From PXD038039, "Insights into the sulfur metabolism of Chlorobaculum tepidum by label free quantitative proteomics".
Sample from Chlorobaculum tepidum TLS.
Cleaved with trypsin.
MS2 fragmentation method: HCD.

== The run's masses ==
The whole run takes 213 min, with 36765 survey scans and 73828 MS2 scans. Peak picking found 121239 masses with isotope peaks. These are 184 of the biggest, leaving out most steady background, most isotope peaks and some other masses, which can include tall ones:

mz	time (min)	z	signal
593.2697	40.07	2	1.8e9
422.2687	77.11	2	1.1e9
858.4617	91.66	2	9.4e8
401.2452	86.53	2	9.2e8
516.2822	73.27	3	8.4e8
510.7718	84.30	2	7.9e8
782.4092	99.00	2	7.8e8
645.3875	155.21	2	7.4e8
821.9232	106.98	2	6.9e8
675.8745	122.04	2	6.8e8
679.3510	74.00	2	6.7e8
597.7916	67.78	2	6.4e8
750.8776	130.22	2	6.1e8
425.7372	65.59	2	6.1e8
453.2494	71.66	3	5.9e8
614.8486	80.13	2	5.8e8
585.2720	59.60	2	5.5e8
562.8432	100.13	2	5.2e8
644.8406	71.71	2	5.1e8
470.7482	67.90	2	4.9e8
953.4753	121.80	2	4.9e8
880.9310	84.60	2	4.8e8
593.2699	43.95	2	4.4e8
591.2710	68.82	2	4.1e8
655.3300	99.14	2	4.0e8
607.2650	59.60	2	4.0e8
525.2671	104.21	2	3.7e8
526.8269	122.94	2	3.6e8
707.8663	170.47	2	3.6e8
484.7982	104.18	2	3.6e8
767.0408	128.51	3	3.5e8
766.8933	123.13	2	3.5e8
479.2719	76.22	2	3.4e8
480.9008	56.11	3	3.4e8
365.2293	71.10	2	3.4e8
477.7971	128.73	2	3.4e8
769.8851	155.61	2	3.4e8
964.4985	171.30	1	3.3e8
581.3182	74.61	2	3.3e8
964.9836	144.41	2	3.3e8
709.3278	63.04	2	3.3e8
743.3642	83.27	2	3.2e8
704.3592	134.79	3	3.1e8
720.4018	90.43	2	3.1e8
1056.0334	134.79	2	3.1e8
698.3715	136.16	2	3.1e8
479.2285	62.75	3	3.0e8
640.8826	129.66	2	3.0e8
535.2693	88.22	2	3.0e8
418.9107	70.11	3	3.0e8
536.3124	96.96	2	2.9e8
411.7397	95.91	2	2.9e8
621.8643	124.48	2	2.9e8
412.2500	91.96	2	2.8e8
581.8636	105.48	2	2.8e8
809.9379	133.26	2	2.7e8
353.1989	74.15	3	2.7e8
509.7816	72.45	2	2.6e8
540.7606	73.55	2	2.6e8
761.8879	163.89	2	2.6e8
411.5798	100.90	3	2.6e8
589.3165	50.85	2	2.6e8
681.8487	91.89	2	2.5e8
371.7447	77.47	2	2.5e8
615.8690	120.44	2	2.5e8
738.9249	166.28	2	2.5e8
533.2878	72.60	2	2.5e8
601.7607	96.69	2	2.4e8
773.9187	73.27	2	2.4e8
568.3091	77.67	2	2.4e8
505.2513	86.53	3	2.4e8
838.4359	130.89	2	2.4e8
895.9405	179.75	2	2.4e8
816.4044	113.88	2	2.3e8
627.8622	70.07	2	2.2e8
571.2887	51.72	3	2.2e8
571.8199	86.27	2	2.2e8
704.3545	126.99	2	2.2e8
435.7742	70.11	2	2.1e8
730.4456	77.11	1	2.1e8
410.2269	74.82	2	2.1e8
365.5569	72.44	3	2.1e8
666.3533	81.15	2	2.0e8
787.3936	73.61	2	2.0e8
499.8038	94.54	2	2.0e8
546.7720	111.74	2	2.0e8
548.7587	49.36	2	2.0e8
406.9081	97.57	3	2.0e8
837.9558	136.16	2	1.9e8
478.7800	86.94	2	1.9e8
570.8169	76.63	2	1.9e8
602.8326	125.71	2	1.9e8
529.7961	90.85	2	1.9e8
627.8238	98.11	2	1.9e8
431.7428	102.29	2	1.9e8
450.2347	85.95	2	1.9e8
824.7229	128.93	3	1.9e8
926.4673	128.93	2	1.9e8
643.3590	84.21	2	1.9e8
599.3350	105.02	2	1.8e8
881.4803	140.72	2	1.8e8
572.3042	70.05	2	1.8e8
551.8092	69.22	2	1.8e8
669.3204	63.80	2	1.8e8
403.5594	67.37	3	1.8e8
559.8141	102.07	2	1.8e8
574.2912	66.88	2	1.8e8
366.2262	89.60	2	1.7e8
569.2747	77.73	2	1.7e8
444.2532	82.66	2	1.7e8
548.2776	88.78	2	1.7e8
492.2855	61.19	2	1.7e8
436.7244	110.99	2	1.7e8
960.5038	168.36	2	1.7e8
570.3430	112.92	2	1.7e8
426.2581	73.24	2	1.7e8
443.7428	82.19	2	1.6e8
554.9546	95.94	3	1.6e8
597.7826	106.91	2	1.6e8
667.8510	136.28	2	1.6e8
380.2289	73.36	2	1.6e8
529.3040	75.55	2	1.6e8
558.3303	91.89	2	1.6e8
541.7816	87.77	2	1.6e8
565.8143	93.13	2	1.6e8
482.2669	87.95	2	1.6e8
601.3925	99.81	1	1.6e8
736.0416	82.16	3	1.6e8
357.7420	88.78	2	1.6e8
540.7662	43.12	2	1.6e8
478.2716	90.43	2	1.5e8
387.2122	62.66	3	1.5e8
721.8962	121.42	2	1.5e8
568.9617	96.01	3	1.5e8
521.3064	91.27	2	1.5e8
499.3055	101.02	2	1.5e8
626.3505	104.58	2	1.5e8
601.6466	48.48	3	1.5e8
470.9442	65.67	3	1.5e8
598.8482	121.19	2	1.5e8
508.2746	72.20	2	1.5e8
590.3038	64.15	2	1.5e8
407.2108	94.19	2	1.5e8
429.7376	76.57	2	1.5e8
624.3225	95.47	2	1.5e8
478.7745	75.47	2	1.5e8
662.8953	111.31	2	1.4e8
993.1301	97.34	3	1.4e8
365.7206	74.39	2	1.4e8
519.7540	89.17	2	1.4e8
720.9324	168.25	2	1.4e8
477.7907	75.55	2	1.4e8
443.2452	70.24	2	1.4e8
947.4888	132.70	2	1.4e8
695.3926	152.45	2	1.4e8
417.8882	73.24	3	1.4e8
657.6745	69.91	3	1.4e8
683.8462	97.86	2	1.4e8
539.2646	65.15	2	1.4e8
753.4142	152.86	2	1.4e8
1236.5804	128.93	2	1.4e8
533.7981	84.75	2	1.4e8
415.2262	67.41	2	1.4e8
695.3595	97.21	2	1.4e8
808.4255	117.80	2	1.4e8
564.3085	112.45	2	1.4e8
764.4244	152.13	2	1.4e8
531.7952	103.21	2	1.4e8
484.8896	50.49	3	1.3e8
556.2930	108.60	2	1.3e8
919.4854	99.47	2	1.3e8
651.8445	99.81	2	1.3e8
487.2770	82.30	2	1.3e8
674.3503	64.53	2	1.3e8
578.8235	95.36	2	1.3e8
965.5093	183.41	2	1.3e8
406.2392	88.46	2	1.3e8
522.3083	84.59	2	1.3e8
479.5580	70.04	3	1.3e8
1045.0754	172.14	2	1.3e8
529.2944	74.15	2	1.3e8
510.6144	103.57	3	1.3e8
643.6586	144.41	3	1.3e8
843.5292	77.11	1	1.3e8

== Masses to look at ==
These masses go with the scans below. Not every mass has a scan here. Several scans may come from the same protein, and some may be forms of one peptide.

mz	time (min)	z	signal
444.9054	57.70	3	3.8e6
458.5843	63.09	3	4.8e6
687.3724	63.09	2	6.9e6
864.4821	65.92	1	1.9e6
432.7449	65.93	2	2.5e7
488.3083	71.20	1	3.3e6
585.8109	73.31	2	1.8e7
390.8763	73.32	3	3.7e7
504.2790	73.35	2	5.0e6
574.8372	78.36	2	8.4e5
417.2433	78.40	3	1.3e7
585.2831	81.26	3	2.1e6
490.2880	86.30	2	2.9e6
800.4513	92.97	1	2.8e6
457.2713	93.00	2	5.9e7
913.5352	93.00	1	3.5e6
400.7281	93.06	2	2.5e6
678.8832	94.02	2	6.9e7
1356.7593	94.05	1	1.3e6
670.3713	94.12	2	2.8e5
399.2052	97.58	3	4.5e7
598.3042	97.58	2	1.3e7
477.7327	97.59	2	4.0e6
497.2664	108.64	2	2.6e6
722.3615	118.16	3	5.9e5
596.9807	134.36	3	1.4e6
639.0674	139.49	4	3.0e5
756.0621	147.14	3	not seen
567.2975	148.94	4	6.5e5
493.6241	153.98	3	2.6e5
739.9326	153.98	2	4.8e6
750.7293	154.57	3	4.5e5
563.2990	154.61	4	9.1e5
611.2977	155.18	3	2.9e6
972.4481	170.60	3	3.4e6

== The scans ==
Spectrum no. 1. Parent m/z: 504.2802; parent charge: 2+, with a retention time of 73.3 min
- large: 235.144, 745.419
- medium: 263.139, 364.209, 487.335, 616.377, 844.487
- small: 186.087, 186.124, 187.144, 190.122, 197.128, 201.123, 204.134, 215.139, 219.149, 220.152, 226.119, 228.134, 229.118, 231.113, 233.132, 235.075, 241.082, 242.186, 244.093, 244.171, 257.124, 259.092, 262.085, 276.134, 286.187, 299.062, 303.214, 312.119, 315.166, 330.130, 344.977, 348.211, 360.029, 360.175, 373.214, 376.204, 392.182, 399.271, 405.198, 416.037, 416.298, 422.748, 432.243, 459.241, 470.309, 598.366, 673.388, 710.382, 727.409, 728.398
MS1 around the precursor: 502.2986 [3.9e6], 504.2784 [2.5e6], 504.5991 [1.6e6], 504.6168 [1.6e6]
Matches:
1. YVEEALKR: very strong, 99%
Source protein: Acetylornithine aminotransferase (argD, P59316)
Peak identities: internal VE-CO (201.123), internal VE (229.118), a2 (235.144), internal EE-H2O (241.082), internal LK (242.186), y4²⁺ (244.171), internal EE (259.092), b2 (263.139), y2-NH3 (286.187), y2 (303.214), internal EEA-H2O (312.119), internal EEA (330.130), y6-H2O²⁺ (364.209), y6²⁺ (373.214), b3 (392.182), y3-NH3 (399.271), y3 (416.298), y7²⁺ (422.748), y4-NH3 (470.309), y4 (487.335), y5-H2O (598.366), y5 (616.377), y6-H2O (727.409), y6-NH3 (728.398), y6 (745.419), y7 (844.487)

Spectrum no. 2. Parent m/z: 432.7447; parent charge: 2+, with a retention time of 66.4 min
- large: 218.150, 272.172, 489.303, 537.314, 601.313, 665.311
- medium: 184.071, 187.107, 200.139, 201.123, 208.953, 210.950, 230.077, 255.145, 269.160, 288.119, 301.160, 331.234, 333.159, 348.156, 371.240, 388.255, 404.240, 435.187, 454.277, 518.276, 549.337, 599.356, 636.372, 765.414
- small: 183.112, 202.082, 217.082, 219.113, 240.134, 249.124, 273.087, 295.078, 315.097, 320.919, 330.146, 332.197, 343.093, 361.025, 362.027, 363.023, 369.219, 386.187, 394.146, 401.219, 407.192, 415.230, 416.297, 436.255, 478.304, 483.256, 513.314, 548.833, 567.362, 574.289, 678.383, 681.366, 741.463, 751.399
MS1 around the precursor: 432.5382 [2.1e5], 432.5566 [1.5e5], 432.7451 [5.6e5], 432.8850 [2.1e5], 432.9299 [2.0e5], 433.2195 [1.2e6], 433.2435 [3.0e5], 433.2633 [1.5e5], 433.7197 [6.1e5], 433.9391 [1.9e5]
Matches:
1. VSEAFIAK: very strong, 99%
Source protein: Acetylornithine aminotransferase (argD, P59316)
Peak identities: b2 (187.107), y2-H2O (200.139), y2-NH3 (201.123), y2 (218.150), y3 (331.234), y4 (478.304), y5 (549.337), y6 (678.383), y7 (765.414)
Another precursor seems to contribute: NDFTGLAK/2 at m/z 433.22, with b2 (230.077), y4 (388.255), y5 (489.303), y6 (636.372), y7 (751.399)

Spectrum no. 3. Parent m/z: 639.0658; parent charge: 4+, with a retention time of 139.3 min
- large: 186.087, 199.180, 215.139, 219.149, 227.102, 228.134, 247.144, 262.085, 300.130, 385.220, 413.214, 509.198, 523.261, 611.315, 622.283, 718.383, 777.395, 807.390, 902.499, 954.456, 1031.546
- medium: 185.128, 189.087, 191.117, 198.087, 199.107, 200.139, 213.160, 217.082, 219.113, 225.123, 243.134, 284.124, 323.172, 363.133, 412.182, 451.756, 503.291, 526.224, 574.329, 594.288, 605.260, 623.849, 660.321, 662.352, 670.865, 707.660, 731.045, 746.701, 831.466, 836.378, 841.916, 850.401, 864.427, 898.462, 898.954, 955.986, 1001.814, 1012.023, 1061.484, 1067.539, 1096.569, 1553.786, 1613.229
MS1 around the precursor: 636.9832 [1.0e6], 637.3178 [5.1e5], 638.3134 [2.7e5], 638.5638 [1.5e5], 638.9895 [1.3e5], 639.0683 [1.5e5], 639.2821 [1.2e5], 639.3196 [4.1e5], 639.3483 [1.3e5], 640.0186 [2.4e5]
Matches:
1. M[Oxidation]NTPAINLETEKQLFFHNYAR: strong, 90%
Source protein: Acetylornithine aminotransferase (argD, P59316)
Peak identities: b2-CH4SO (198.087), b2 (262.085), b3 (363.133), y4 (523.261), y5 (660.321), y10²⁺ (662.352), y18³⁺ (731.045), y12²⁺ (777.395), y6 (807.390), y13²⁺ (841.916), y14²⁺ (898.462), y7 (954.456), y16²⁺ (1012.023), y8 (1067.539), y12 (1553.786)

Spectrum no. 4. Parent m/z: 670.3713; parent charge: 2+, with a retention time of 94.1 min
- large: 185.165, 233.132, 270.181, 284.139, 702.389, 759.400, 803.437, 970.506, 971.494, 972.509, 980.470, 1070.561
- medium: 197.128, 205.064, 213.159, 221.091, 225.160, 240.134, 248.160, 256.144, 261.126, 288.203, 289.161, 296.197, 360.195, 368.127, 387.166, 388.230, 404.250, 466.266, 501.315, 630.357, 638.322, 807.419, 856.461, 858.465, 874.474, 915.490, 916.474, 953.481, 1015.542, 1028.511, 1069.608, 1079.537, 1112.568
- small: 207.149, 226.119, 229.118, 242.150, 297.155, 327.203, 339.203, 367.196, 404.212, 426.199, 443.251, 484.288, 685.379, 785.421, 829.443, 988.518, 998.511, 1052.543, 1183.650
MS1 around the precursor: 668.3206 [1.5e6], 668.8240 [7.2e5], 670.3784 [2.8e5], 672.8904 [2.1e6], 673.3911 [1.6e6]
Matches:
1. GVLVN[Ammonia-loss]ATSNNVIR: moderate, 75%
2. none of these: very weak, 25%
Source protein: Acetylornithine aminotransferase (argD, P59316), if the peptide is right
Peak identities: b3 (270.181), y2 (288.203), internal NVI (327.203), b5 (466.266), y4-NH3 (484.288), y4 (501.315), y6 (702.389), y7-H2O (785.421), y7 (803.437), y8-H2O (856.461), y8 (874.474), y9 (971.494), b11 (1052.543), y10 (1070.561), y11 (1183.650)

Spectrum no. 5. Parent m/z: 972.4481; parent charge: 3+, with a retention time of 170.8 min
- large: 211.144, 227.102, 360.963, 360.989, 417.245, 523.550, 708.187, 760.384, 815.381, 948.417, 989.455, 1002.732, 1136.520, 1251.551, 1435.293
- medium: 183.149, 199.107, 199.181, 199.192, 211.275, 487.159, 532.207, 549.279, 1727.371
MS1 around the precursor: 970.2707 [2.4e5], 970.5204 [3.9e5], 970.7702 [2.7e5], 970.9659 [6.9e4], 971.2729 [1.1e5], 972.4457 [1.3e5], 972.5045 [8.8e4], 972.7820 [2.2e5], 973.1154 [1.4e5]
Matches:
1. YVDGFEPLVPETGM[Oxidation]IDFNDVEDLER: strong, 90%
Source protein: Acetylornithine aminotransferase (argD, P59316)
Peak identities: y3 (417.245), internal PETGM[Oxidation] (532.207), y6 (760.384), y16²⁺ (948.417), y8 (989.455), y9 (1136.520), y10 (1251.551)

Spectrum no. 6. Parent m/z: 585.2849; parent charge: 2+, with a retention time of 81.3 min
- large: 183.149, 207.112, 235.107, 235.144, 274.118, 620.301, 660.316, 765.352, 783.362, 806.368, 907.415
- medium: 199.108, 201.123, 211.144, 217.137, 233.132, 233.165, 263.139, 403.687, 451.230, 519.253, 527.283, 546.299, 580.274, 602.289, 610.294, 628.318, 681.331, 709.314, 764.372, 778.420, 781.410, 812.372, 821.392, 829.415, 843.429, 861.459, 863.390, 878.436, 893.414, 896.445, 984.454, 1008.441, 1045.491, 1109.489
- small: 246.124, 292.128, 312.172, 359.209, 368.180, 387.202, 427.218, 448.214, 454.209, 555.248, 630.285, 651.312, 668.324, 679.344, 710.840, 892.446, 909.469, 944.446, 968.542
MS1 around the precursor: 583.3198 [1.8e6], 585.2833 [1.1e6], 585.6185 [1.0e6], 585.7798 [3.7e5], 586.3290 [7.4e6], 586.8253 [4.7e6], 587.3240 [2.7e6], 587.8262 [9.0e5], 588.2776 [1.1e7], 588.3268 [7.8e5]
Matches:
1. GSFLYT[Dehydrated]ASGER: weak, 45%
2. GS[Dehydrated]FLYTASGER: very weak, 25%
3. none of these: very weak, 30%
These differ only in where the modification sits.
Source protein: Acetylornithine aminotransferase (argD, P59316), if the peptide is right
Peak identities (top candidate): b3-H2O (274.118), b3 (292.128), b4-H2O (387.202), y4 (448.214), y5 (519.253), y6 (602.289), b6 (651.312), y7 (765.352), y8 (878.436)

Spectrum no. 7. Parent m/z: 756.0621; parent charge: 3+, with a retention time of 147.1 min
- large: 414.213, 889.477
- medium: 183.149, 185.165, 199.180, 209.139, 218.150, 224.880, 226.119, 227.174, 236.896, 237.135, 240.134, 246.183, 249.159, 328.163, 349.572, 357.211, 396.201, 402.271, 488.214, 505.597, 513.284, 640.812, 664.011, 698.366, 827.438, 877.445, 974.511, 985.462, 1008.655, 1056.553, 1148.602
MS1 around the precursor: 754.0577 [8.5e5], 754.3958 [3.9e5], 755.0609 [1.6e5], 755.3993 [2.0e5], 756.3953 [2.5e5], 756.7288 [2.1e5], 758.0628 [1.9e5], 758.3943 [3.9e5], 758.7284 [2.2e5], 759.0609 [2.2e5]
Matches:
1. YIHVSNLFM[Oxidation]QKPQFDLAAK: strong, 90%
Source protein: Acetylornithine aminotransferase (argD, P59316)
Peak identities: internal HV-CO (209.139), y2 (218.150), internal PQ (226.119), internal HV (237.135), a2 (249.159), b3-H2O (396.201), y4 (402.271), b3 (414.213), internal PQFD (488.214), b4 (513.284), y17³⁺ (664.011), b7 (827.438), y15²⁺ (877.445), y8 (889.477), b8 (974.511)

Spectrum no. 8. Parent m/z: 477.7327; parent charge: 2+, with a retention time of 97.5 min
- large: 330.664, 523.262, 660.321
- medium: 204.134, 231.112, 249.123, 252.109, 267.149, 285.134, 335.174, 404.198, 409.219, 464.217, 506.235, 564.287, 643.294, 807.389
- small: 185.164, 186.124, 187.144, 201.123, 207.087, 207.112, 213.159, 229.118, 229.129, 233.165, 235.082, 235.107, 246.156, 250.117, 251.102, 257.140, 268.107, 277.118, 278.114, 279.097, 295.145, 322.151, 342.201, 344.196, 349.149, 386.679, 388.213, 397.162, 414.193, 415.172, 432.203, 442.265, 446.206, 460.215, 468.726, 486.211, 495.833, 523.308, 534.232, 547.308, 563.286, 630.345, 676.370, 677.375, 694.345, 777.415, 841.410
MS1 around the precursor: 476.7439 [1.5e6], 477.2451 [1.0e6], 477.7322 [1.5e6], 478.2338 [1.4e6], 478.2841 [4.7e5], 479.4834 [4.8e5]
Compared with scan 3, this peptide measures about 1598.78 Da lighter. Shared peaks include scan 3's y4, y5 and y6.
Matches:
1. FFHNYAR: very strong, 99%
Source protein: Acetylornithine aminotransferase (argD, P59316)
Peak identities: internal YA-CO (207.112), y2-NH3 (229.129), internal YA (235.107), y2 (246.156), internal NY-CO (250.117), internal HN (252.109), internal FH-CO (257.140), a2 (267.149), internal NY (278.114), internal FH (285.134), b2 (295.145), y5-NH3²⁺ (322.151), y5²⁺ (330.664), internal NYA (349.149), y6²⁺ (404.198), y3 (409.219), b3-H2O (414.193), internal HNY (415.172), b3 (432.203), precursor-H2O²⁺ (468.726), internal HNYA (486.211), y4-NH3 (506.235), y4 (523.262), y5-NH3 (643.294), y5 (660.321), y6 (807.389)

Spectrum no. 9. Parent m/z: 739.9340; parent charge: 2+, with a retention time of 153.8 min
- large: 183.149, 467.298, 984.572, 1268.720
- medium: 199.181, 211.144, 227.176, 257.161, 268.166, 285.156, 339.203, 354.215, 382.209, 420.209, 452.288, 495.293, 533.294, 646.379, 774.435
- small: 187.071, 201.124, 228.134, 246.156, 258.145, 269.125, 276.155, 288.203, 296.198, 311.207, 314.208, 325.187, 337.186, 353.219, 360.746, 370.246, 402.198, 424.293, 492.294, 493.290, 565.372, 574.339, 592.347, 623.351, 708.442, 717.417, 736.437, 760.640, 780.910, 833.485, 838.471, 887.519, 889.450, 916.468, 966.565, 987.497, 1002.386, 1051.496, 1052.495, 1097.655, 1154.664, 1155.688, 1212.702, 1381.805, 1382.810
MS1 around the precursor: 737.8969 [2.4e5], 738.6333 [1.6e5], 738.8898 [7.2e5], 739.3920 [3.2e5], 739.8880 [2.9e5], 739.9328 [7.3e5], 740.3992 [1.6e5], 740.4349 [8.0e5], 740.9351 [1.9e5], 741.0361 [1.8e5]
Matches:
1. PLGGGLPLGAIIGSEK: very strong, 99%
Source protein: Acetylornithine aminotransferase (argD, P59316)
Peak identities: a2 (183.149), internal II-CO (199.181), b2 (211.144), internal II (227.176), internal LGG (228.134), y2-H2O (258.145), b3 (268.166), y2 (276.155), internal LGGG (285.156), b4 (325.187), internal PLGA (339.203), a5 (354.215), b5 (382.209), y4-H2O (402.198), y4 (420.209), internal PLGAI (452.288), a6 (467.298), b6 (495.293), y5 (533.294), internal PLGAII (565.372), b7-H2O (574.339), b7 (592.347), y6 (646.379), y7 (717.417), y8 (774.435), b10 (833.485), y9 (887.519), y10-H2O (966.565), y10 (984.572), y11 (1097.655), y14 (1268.720), y15 (1381.805), y15 13C (1382.810)

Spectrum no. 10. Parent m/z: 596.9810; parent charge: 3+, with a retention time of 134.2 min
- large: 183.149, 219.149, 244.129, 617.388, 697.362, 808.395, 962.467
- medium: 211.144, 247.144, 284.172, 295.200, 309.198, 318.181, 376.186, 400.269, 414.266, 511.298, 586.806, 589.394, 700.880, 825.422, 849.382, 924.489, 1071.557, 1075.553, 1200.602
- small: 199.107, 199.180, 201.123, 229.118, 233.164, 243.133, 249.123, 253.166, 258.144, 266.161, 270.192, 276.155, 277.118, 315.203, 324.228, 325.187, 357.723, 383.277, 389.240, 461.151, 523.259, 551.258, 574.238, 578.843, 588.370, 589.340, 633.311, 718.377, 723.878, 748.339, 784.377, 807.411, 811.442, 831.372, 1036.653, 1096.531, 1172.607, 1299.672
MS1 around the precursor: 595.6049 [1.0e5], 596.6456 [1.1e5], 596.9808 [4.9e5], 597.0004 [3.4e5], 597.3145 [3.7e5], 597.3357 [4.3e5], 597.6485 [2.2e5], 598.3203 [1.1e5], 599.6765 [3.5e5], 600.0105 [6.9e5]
Matches:
1. TAAVFVEFVQGEGGIHK: very strong, 99%
Source protein: Acetylornithine aminotransferase (argD, P59316)
Peak identities: b3 (244.129), y2-H2O (266.161), y2 (284.172), internal AVF (318.181), b4-H2O (325.187), internal FVE (376.186), y5 (511.298), internal FVEF (523.259), b6 (589.340), y7 (697.362), b7 (718.377), y13²⁺ (723.878), y8-H2O (807.411), y8-NH3 (808.395), y8 (825.422), y9 (924.489), y10 (1071.557), b10-NH3 (1075.553), y11 (1200.602), y12 (1299.672)
Another precursor seems to contribute: IRIPHPILTDEDLEK/3 at m/z 597.00, with b2 (270.192), y2 (276.155), b3 (383.277), y3 (389.240), b5 (617.388), y5 (633.311), y6 (748.339), y7 (849.382), y8 (962.467), y10 (1172.607)

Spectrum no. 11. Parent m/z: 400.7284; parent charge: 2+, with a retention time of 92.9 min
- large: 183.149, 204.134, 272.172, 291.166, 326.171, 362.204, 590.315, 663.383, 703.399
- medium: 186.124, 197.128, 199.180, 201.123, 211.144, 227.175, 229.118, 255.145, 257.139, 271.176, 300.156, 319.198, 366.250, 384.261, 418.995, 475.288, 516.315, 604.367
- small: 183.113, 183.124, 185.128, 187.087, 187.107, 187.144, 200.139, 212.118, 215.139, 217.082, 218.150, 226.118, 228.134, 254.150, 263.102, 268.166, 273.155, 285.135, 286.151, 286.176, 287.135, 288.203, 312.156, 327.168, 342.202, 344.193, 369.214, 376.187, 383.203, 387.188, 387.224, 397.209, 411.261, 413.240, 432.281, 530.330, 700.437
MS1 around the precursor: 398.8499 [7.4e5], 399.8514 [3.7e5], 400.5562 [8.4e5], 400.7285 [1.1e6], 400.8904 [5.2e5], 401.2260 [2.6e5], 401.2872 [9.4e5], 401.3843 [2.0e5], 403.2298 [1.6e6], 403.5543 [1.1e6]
Matches:
1. PLDIASGK: very strong, 99%
Source protein: Acetylornithine aminotransferase (argD, P59316)
Peak identities: a2 (183.149), y2-H2O (186.124), y2-NH3 (187.107), y2 (204.134), b2 (211.144), y3-H2O (273.155), y3 (291.166), internal DIA (300.156), b3 (326.171), internal LDI (342.202), y4-H2O (344.193), y4 (362.204), internal DIAS (387.188), internal LDIA (413.240), y5 (475.288), y6 (590.315), y7 (703.399)

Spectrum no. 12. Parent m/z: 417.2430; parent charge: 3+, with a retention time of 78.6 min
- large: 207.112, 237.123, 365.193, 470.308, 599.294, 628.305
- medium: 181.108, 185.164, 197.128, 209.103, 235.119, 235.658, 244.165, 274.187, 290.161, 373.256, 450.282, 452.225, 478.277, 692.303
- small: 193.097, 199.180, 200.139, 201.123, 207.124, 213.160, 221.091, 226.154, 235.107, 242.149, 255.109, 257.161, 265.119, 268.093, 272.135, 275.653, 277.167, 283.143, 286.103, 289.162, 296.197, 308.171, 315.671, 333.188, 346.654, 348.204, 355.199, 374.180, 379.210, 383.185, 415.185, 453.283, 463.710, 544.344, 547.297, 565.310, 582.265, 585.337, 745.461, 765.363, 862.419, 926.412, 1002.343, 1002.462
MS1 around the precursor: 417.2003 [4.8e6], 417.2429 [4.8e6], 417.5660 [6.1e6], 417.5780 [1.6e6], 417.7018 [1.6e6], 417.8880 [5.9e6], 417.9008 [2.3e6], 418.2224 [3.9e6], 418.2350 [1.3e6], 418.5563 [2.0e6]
Matches:
1. TYGALSLTAKPK: strong, 90%
Source protein: Acetylornithine aminotransferase (argD, P59316)
Peak identities: y2-H2O (226.154), a2 (237.123), y2 (244.165), b2 (265.119), y5 (544.344)

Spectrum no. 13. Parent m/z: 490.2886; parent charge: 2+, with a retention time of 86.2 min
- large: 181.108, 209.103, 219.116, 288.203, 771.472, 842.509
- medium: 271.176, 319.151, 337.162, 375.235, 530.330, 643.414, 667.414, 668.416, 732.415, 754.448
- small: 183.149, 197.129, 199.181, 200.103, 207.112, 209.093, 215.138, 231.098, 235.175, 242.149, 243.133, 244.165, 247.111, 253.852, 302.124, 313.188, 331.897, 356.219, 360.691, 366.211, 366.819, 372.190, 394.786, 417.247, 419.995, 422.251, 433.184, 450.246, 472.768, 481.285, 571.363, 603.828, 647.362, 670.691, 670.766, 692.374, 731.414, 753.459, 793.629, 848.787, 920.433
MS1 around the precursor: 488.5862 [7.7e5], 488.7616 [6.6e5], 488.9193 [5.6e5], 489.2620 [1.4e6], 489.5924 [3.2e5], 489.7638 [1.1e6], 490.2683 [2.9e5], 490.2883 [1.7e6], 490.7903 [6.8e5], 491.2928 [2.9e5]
Matches:
1. HAQILEIR: very strong, 99%
Source protein: Acetylornithine aminotransferase (argD, P59316)
Peak identities: a2 (181.108), internal AQ (200.103), b2 (209.103), internal LE-CO (215.138), internal QI (242.149), internal LE (243.133), y2-NH3 (271.176), y2 (288.203), internal AQI (313.188), b3-H2O (319.151), b3 (337.162), internal ILE (356.219), y3 (417.247), a4 (422.251), b4 (450.246), precursor-H2O²⁺ (481.285), y4 (530.330), y5 (643.414), b6 (692.374), y6-H2O (753.459), y6-NH3 (754.448), y6 (771.472), y7 (842.509)

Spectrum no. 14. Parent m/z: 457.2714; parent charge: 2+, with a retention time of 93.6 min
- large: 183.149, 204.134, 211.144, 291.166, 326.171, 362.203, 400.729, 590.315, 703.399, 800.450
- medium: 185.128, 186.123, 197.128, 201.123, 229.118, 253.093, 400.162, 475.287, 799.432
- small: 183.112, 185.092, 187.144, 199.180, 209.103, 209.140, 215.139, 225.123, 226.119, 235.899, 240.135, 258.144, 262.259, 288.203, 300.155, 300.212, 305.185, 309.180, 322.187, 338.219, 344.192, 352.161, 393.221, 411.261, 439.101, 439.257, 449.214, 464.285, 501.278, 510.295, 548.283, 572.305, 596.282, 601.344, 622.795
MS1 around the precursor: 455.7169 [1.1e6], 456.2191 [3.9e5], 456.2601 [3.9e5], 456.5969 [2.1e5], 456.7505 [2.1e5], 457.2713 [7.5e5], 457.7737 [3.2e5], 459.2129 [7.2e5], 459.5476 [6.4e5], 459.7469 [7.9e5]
Against scan 11, the neutral mass is about 113.09 Da heavier. The peaks in common include that scan's y2, y3, y4, y5, y6 and y7. Shifted by that mass: that scan's b3 to 439.257 (b4 here).
Matches:
1. LPLDIASGK: very strong, 99%
Source protein: Acetylornithine aminotransferase (argD, P59316)
Peak identities: a2 (183.149), internal IA (185.128), y2-H2O (186.123), internal LD-CO (201.123), y2 (204.134), b2 (211.144), internal LD (229.118), y3 (291.166), internal DIA (300.155), internal PLD (326.171), y4-H2O (344.192), y4 (362.203), y8²⁺ (400.729), a4 (411.261), b4 (439.257), y5 (475.287), internal PLDIA (510.295), y6-H2O (572.305), y6 (590.315), y7 (703.399), y8 (800.450)

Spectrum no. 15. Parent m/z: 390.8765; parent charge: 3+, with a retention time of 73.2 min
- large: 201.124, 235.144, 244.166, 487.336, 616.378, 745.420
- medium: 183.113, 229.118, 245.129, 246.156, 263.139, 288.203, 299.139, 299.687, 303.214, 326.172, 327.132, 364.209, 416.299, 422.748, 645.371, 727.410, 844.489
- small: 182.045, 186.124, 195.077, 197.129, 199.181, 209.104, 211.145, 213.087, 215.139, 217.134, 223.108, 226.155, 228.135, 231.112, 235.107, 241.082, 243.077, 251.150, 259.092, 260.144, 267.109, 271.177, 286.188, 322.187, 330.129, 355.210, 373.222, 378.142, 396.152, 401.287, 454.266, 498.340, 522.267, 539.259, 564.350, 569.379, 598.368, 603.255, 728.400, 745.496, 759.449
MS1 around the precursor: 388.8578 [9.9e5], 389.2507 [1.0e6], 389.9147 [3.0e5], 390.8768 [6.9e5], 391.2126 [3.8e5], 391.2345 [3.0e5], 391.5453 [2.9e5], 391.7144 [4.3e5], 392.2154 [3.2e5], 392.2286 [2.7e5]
Relative to scan 1, this peptide measures about 163.06 Da heavier. The two peak together, so the shorter may have broken off the longer in the ion source. Recurring here: scan 1's y2, y3, y4, y5, y6, y7 and y7²⁺.
Matches:
1. YYVEEALKR: very strong, 99%
Source protein: Acetylornithine aminotransferase (argD, P59316)
Peak identities: internal VE-CO (201.124), internal VE (229.118), internal YV-CO (235.144), internal EE-H2O (241.082), internal EE (259.092), internal YV (263.139), y2-NH3 (286.188), a2 (299.139), y5-H2O²⁺ (299.687), y2 (303.214), b2 (327.132), internal EEA (330.129), y6-H2O²⁺ (364.209), y3 (416.299), y7²⁺ (422.748), y4 (487.336), y5-H2O (598.368), y5 (616.378), y6-H2O (727.410), y6-NH3 (728.400), y6 (745.420), y7 (844.489)

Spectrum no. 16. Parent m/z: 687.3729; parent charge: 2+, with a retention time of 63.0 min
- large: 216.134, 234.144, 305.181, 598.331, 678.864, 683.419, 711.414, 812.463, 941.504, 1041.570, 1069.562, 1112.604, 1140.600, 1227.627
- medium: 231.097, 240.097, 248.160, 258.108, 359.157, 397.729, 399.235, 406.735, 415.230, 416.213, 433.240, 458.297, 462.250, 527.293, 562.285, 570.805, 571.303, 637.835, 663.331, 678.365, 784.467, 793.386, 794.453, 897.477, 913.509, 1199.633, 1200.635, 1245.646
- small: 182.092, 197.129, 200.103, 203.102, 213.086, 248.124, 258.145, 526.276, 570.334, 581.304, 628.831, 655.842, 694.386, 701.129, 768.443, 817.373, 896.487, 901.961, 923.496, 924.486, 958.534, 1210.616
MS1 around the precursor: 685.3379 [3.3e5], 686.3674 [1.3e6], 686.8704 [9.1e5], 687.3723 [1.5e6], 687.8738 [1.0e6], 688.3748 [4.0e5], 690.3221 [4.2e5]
Matches:
1. RLEQAITEQASK: very strong, 99%
Source protein: Acetylornithine aminotransferase (argD, P59316)
Peak identities: internal QA (200.103), internal TE-CO (203.102), internal TE-H2O (213.086), y2-H2O (216.134), internal TE (231.097), y2 (234.144), internal EQ-H2O (240.097), internal EQ (258.108), y3 (305.181), internal TEQ (359.157), b7-H2O²⁺ (397.729), b3 (399.235), b7²⁺ (406.735), y4-H2O (415.230), y4-NH3 (416.213), y4 (433.240), b8-H2O²⁺ (462.250), b9-H2O²⁺ (526.276), b4 (527.293), y5 (562.285), a5 (570.334), b10²⁺ (570.805), b10²⁺ 13C (571.303), b5-NH3 (581.304), b5 (598.331), y6 (663.331), precursor-H2O²⁺ (678.365), precursor-NH3²⁺ (678.864), a6 (683.419), b6-NH3 (694.386), b6 (711.414), a7 (784.467), b7-H2O (794.453), b7 (812.463), a8 (913.509), b8-H2O (923.496), b8-NH3 (924.486), b8 (941.504), a9 (1041.570), b9 (1069.562), a10 (1112.604), b10 (1140.600), y11-H2O (1199.633), y11-H2O 13C (1200.635), b11-NH3 (1210.616), b11 (1227.627)

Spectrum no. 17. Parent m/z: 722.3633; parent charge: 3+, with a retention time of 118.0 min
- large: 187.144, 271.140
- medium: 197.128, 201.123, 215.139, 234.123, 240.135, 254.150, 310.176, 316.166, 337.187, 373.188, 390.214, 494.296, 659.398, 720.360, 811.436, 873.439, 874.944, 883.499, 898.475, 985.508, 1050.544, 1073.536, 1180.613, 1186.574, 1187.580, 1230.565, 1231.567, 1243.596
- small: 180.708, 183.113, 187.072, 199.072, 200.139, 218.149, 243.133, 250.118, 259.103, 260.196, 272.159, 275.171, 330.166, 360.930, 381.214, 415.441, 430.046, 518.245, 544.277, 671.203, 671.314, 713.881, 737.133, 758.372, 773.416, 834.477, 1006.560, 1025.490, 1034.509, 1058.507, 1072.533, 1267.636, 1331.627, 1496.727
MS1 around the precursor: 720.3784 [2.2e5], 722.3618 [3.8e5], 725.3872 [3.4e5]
Matches: unidentified
Some peaks fit a peptide that may have been co-isolated: LSGGGSSSGLM[Oxidation]SFLK/2 at m/z 722.36, with b2 (201.123), y2 (260.196), y4 (494.296), y7 (811.436), y8 (898.475), y9 (985.508), y10 (1072.533), y12 (1186.574), y13 (1243.596)

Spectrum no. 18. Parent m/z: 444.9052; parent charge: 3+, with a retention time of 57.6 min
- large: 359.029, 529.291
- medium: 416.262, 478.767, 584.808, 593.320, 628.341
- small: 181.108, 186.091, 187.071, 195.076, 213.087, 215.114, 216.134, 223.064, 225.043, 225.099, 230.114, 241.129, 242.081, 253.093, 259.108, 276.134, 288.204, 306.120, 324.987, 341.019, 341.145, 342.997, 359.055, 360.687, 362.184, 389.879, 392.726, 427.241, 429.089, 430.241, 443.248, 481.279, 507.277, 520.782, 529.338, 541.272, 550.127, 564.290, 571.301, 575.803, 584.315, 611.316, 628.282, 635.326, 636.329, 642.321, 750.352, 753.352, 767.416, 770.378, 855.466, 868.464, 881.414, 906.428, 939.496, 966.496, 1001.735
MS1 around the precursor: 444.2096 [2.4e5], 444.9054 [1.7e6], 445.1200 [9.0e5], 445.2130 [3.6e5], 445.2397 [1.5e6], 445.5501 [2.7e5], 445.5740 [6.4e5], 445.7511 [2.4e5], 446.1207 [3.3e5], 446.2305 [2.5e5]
Matches: none found

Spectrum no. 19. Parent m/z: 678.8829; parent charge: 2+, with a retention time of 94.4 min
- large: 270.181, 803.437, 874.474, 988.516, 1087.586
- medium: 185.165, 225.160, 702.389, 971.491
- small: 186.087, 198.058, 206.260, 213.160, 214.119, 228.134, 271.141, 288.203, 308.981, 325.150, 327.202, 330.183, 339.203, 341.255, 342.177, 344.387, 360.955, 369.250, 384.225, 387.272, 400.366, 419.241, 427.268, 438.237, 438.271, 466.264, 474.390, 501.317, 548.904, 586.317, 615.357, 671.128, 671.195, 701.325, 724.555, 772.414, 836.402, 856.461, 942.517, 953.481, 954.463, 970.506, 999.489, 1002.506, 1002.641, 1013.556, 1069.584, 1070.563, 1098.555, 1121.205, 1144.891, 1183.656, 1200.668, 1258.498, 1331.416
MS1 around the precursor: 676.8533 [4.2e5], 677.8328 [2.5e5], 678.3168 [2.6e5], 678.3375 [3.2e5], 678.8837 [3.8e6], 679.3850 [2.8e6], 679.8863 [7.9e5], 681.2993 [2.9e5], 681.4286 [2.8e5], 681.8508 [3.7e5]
Matches:
1. GVLVNATSNNVIR: very strong, 99%
Source protein: Acetylornithine aminotransferase (argD, P59316)
Peak identities: internal VL-CO (185.165), internal NA (186.087), internal VL (213.160), internal VN (214.119), b3 (270.181), y2 (288.203), internal LVN (327.202), a4 (341.255), b4 (369.250), y3 (387.272), b5-NH3 (466.264), y4 (501.317), y5 (615.357), y6 (702.389), y7 (803.437), b9 (856.461), y8 (874.474), y9-NH3 (971.491), y9 (988.516), y10-NH3 (1070.563), y10 (1087.586), y11 (1200.668)

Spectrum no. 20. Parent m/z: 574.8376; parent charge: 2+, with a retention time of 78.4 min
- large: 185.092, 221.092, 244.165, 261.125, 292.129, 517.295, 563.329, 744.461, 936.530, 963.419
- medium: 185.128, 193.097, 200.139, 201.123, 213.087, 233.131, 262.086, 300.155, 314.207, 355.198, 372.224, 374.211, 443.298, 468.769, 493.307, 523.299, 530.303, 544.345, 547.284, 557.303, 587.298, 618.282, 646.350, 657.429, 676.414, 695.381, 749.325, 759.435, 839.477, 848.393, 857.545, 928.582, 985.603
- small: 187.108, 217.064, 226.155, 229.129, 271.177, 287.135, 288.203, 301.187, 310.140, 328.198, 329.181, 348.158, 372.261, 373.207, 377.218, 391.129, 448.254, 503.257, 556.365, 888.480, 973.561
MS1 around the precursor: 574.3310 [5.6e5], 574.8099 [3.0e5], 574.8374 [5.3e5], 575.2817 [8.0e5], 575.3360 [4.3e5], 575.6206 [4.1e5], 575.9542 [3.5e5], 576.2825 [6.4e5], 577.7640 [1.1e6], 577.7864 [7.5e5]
Matches:
1. YGALSLTAKPK: very strong, 99%
Source protein: Acetylornithine aminotransferase (argD, P59316)
Peak identities: a2 (193.097), b2 (221.092), y2-H2O (226.155), y2 (244.165), b3 (292.129), internal TAK (301.187), internal LSL (314.207), internal GALS (329.181), y3 (372.261), internal SLTA (373.207), y4 (443.298), y10²⁺ (493.307), y5 (544.345), y6 (657.429), y7 (744.461), y8 (857.545), b9-NH3 (888.480), y9 (928.582), y10 (985.603)

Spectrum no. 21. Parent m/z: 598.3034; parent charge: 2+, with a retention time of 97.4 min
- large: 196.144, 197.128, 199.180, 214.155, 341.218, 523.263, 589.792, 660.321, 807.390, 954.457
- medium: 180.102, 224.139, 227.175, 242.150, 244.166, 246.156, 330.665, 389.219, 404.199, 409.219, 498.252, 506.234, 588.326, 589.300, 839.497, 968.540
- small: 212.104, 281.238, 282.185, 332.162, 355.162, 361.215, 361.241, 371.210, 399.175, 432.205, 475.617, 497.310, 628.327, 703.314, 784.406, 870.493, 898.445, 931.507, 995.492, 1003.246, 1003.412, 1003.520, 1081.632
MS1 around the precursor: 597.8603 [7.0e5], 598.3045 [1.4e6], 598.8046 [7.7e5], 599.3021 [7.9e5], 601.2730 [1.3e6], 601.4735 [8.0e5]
Relative to scan 8, the neutral mass is about 241.14 Da heavier. The two peak together, so the shorter may have broken off the longer in the ion source. Recurring here: scan 8's y2, y3, y4, y5, y5²⁺, y6 and y6²⁺.
Matches:
1. QLFFHNYAR: very strong, 99%
Source protein: Acetylornithine aminotransferase (argD, P59316)
Peak identities: a2 (214.155), b2-H2O (224.139), b2 (242.150), y2 (246.156), y5²⁺ (330.665), b3-H2O (371.210), b3 (389.219), internal FHN (399.175), y6²⁺ (404.199), y3 (409.219), internal FFH (432.205), y4-NH3 (506.234), y4 (523.263), precursor-H2O²⁺ (589.300), precursor-NH3²⁺ (589.792), y5 (660.321), y6 (807.390), y7 (954.457)
Another precursor seems to contribute: ILEGSVVGVPPK/2 at m/z 597.86, with b2 (227.175), y2 (244.166), y3 (341.218), y5 (497.310), y9 (839.497), y10 (968.540), y11 (1081.632)

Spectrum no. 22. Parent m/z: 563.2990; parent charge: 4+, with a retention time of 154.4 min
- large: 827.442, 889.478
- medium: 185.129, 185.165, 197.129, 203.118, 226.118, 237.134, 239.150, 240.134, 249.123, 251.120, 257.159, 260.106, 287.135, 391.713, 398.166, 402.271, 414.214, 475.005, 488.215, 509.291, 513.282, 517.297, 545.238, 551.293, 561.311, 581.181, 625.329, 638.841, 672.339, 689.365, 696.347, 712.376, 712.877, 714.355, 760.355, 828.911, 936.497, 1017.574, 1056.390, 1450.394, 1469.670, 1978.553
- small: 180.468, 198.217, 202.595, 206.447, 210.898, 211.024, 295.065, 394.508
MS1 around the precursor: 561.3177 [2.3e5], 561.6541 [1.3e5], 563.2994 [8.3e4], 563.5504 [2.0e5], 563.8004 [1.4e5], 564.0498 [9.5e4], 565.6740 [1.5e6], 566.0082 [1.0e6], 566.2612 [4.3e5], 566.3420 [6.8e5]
Against scan 7, this peptide measures about 16.00 Da lighter. Shared peaks include scan 7's b3, b4, b7, y4 and y8.
Matches:
1. YIHVSNLFMQKPQFDLAAK: very strong, 99%
Source protein: Acetylornithine aminotransferase (argD, P59316)
Peak identities: internal LA (185.129), internal PQ (226.118), internal HV (237.134), internal QK (257.159), internal MQ (260.106), y4 (402.271), b3 (414.214), internal PQFD (488.215), y9²⁺ (509.291), b4 (513.282), y5 (517.297), y11²⁺ (638.841), internal PQFDLA (672.339), b6-H2O (696.347), y12²⁺ (712.376), y12²⁺ 13C (712.877), b6 (714.355), b7 (827.442), y8 (889.478), y9 (1017.574)

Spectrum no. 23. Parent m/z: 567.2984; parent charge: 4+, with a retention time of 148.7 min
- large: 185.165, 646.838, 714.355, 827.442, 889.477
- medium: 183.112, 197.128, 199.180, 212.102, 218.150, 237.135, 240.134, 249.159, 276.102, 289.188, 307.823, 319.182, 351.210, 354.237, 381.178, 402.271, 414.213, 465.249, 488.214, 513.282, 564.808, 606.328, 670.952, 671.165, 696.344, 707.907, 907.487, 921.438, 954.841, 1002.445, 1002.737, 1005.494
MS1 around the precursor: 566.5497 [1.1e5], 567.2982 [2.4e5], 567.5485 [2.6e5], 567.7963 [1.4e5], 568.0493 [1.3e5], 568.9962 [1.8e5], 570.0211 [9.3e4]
The same neutral mass as scan 7, in a different charge state, but 2 min later. Recurring here: that scan's b3, b4, b7, y2, y4 and y8.
Matches:
1. YIHVSNLFM[Oxidation]QKPQFDLAAK: very strong, 99%
Source protein: Acetylornithine aminotransferase (argD, P59316)
Peak identities: y2 (218.150), internal HV (237.135), a2 (249.159), internal M[Oxidation]Q (276.102), y3 (289.188), y4 (402.271), b3 (414.213), internal PQFD (488.214), b4 (513.282), y10-NH3²⁺ (564.808), y11²⁺ (646.838), b6-H2O (696.344), b6 (714.355), b7 (827.442), y8 (889.477)

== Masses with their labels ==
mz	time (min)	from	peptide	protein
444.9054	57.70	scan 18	not assigned	-
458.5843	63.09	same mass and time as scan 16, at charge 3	RLEQAITEQASK	argD
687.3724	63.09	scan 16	RLEQAITEQASK	argD
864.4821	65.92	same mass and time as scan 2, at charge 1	VSEAFIAK	argD
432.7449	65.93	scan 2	VSEAFIAK	argD
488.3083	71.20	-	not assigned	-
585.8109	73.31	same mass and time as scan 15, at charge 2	YYVEEALKR	argD
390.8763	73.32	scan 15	YYVEEALKR	argD
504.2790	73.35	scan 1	YVEEALKR	argD
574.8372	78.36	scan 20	YGALSLTAKPK	argD
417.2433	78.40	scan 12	TYGALSLTAKPK	argD
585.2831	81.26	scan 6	GSFLYT[Dehydrated]ASGER (only a guess)	argD, if the peptide is right
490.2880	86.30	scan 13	HAQILEIR	argD
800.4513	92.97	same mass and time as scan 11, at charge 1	PLDIASGK	argD
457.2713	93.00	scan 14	LPLDIASGK	argD
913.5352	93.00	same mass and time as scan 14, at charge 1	LPLDIASGK	argD
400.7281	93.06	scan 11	PLDIASGK	argD
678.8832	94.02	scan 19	GVLVNATSNNVIR	argD
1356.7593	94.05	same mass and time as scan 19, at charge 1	GVLVNATSNNVIR	argD
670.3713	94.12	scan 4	GVLVN[Ammonia-loss]ATSNNVIR (uncertain)	argD, if the peptide is right
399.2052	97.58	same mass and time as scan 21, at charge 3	QLFFHNYAR	argD
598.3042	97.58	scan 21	QLFFHNYAR	argD
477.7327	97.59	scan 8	FFHNYAR	argD
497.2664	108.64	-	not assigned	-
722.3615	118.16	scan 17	not assigned	-
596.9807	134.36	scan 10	TAAVFVEFVQGEGGIHK	argD
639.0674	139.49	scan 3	M[Oxidation]NTPAINLETEKQLFFHNYAR	argD
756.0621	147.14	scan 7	YIHVSNLFM[Oxidation]QKPQFDLAAK	argD
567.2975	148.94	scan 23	YIHVSNLFM[Oxidation]QKPQFDLAAK	argD
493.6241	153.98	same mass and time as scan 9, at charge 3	PLGGGLPLGAIIGSEK	argD
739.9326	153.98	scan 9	PLGGGLPLGAIIGSEK	argD
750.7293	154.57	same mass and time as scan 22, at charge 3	YIHVSNLFMQKPQFDLAAK	argD
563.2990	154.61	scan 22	YIHVSNLFMQKPQFDLAAK	argD
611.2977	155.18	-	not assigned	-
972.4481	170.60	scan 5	YVDGFEPLVPETGM[Oxidation]IDFNDVEDLER	argD

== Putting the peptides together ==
- Scans 1, 2, 3, 5, 7, 8, 9, 10, 11, 12, 13, 14, 15, 16, 19, 20, 21, 22 and 23: 17 peptides of Acetylornithine aminotransferase (argD, P59316). These scans cover residues 1-30, 60-90, 143-179, 185-209, 254-269, 327-334 and 350-371 of its 400 residues. Scans 4 and 6 may belong here too.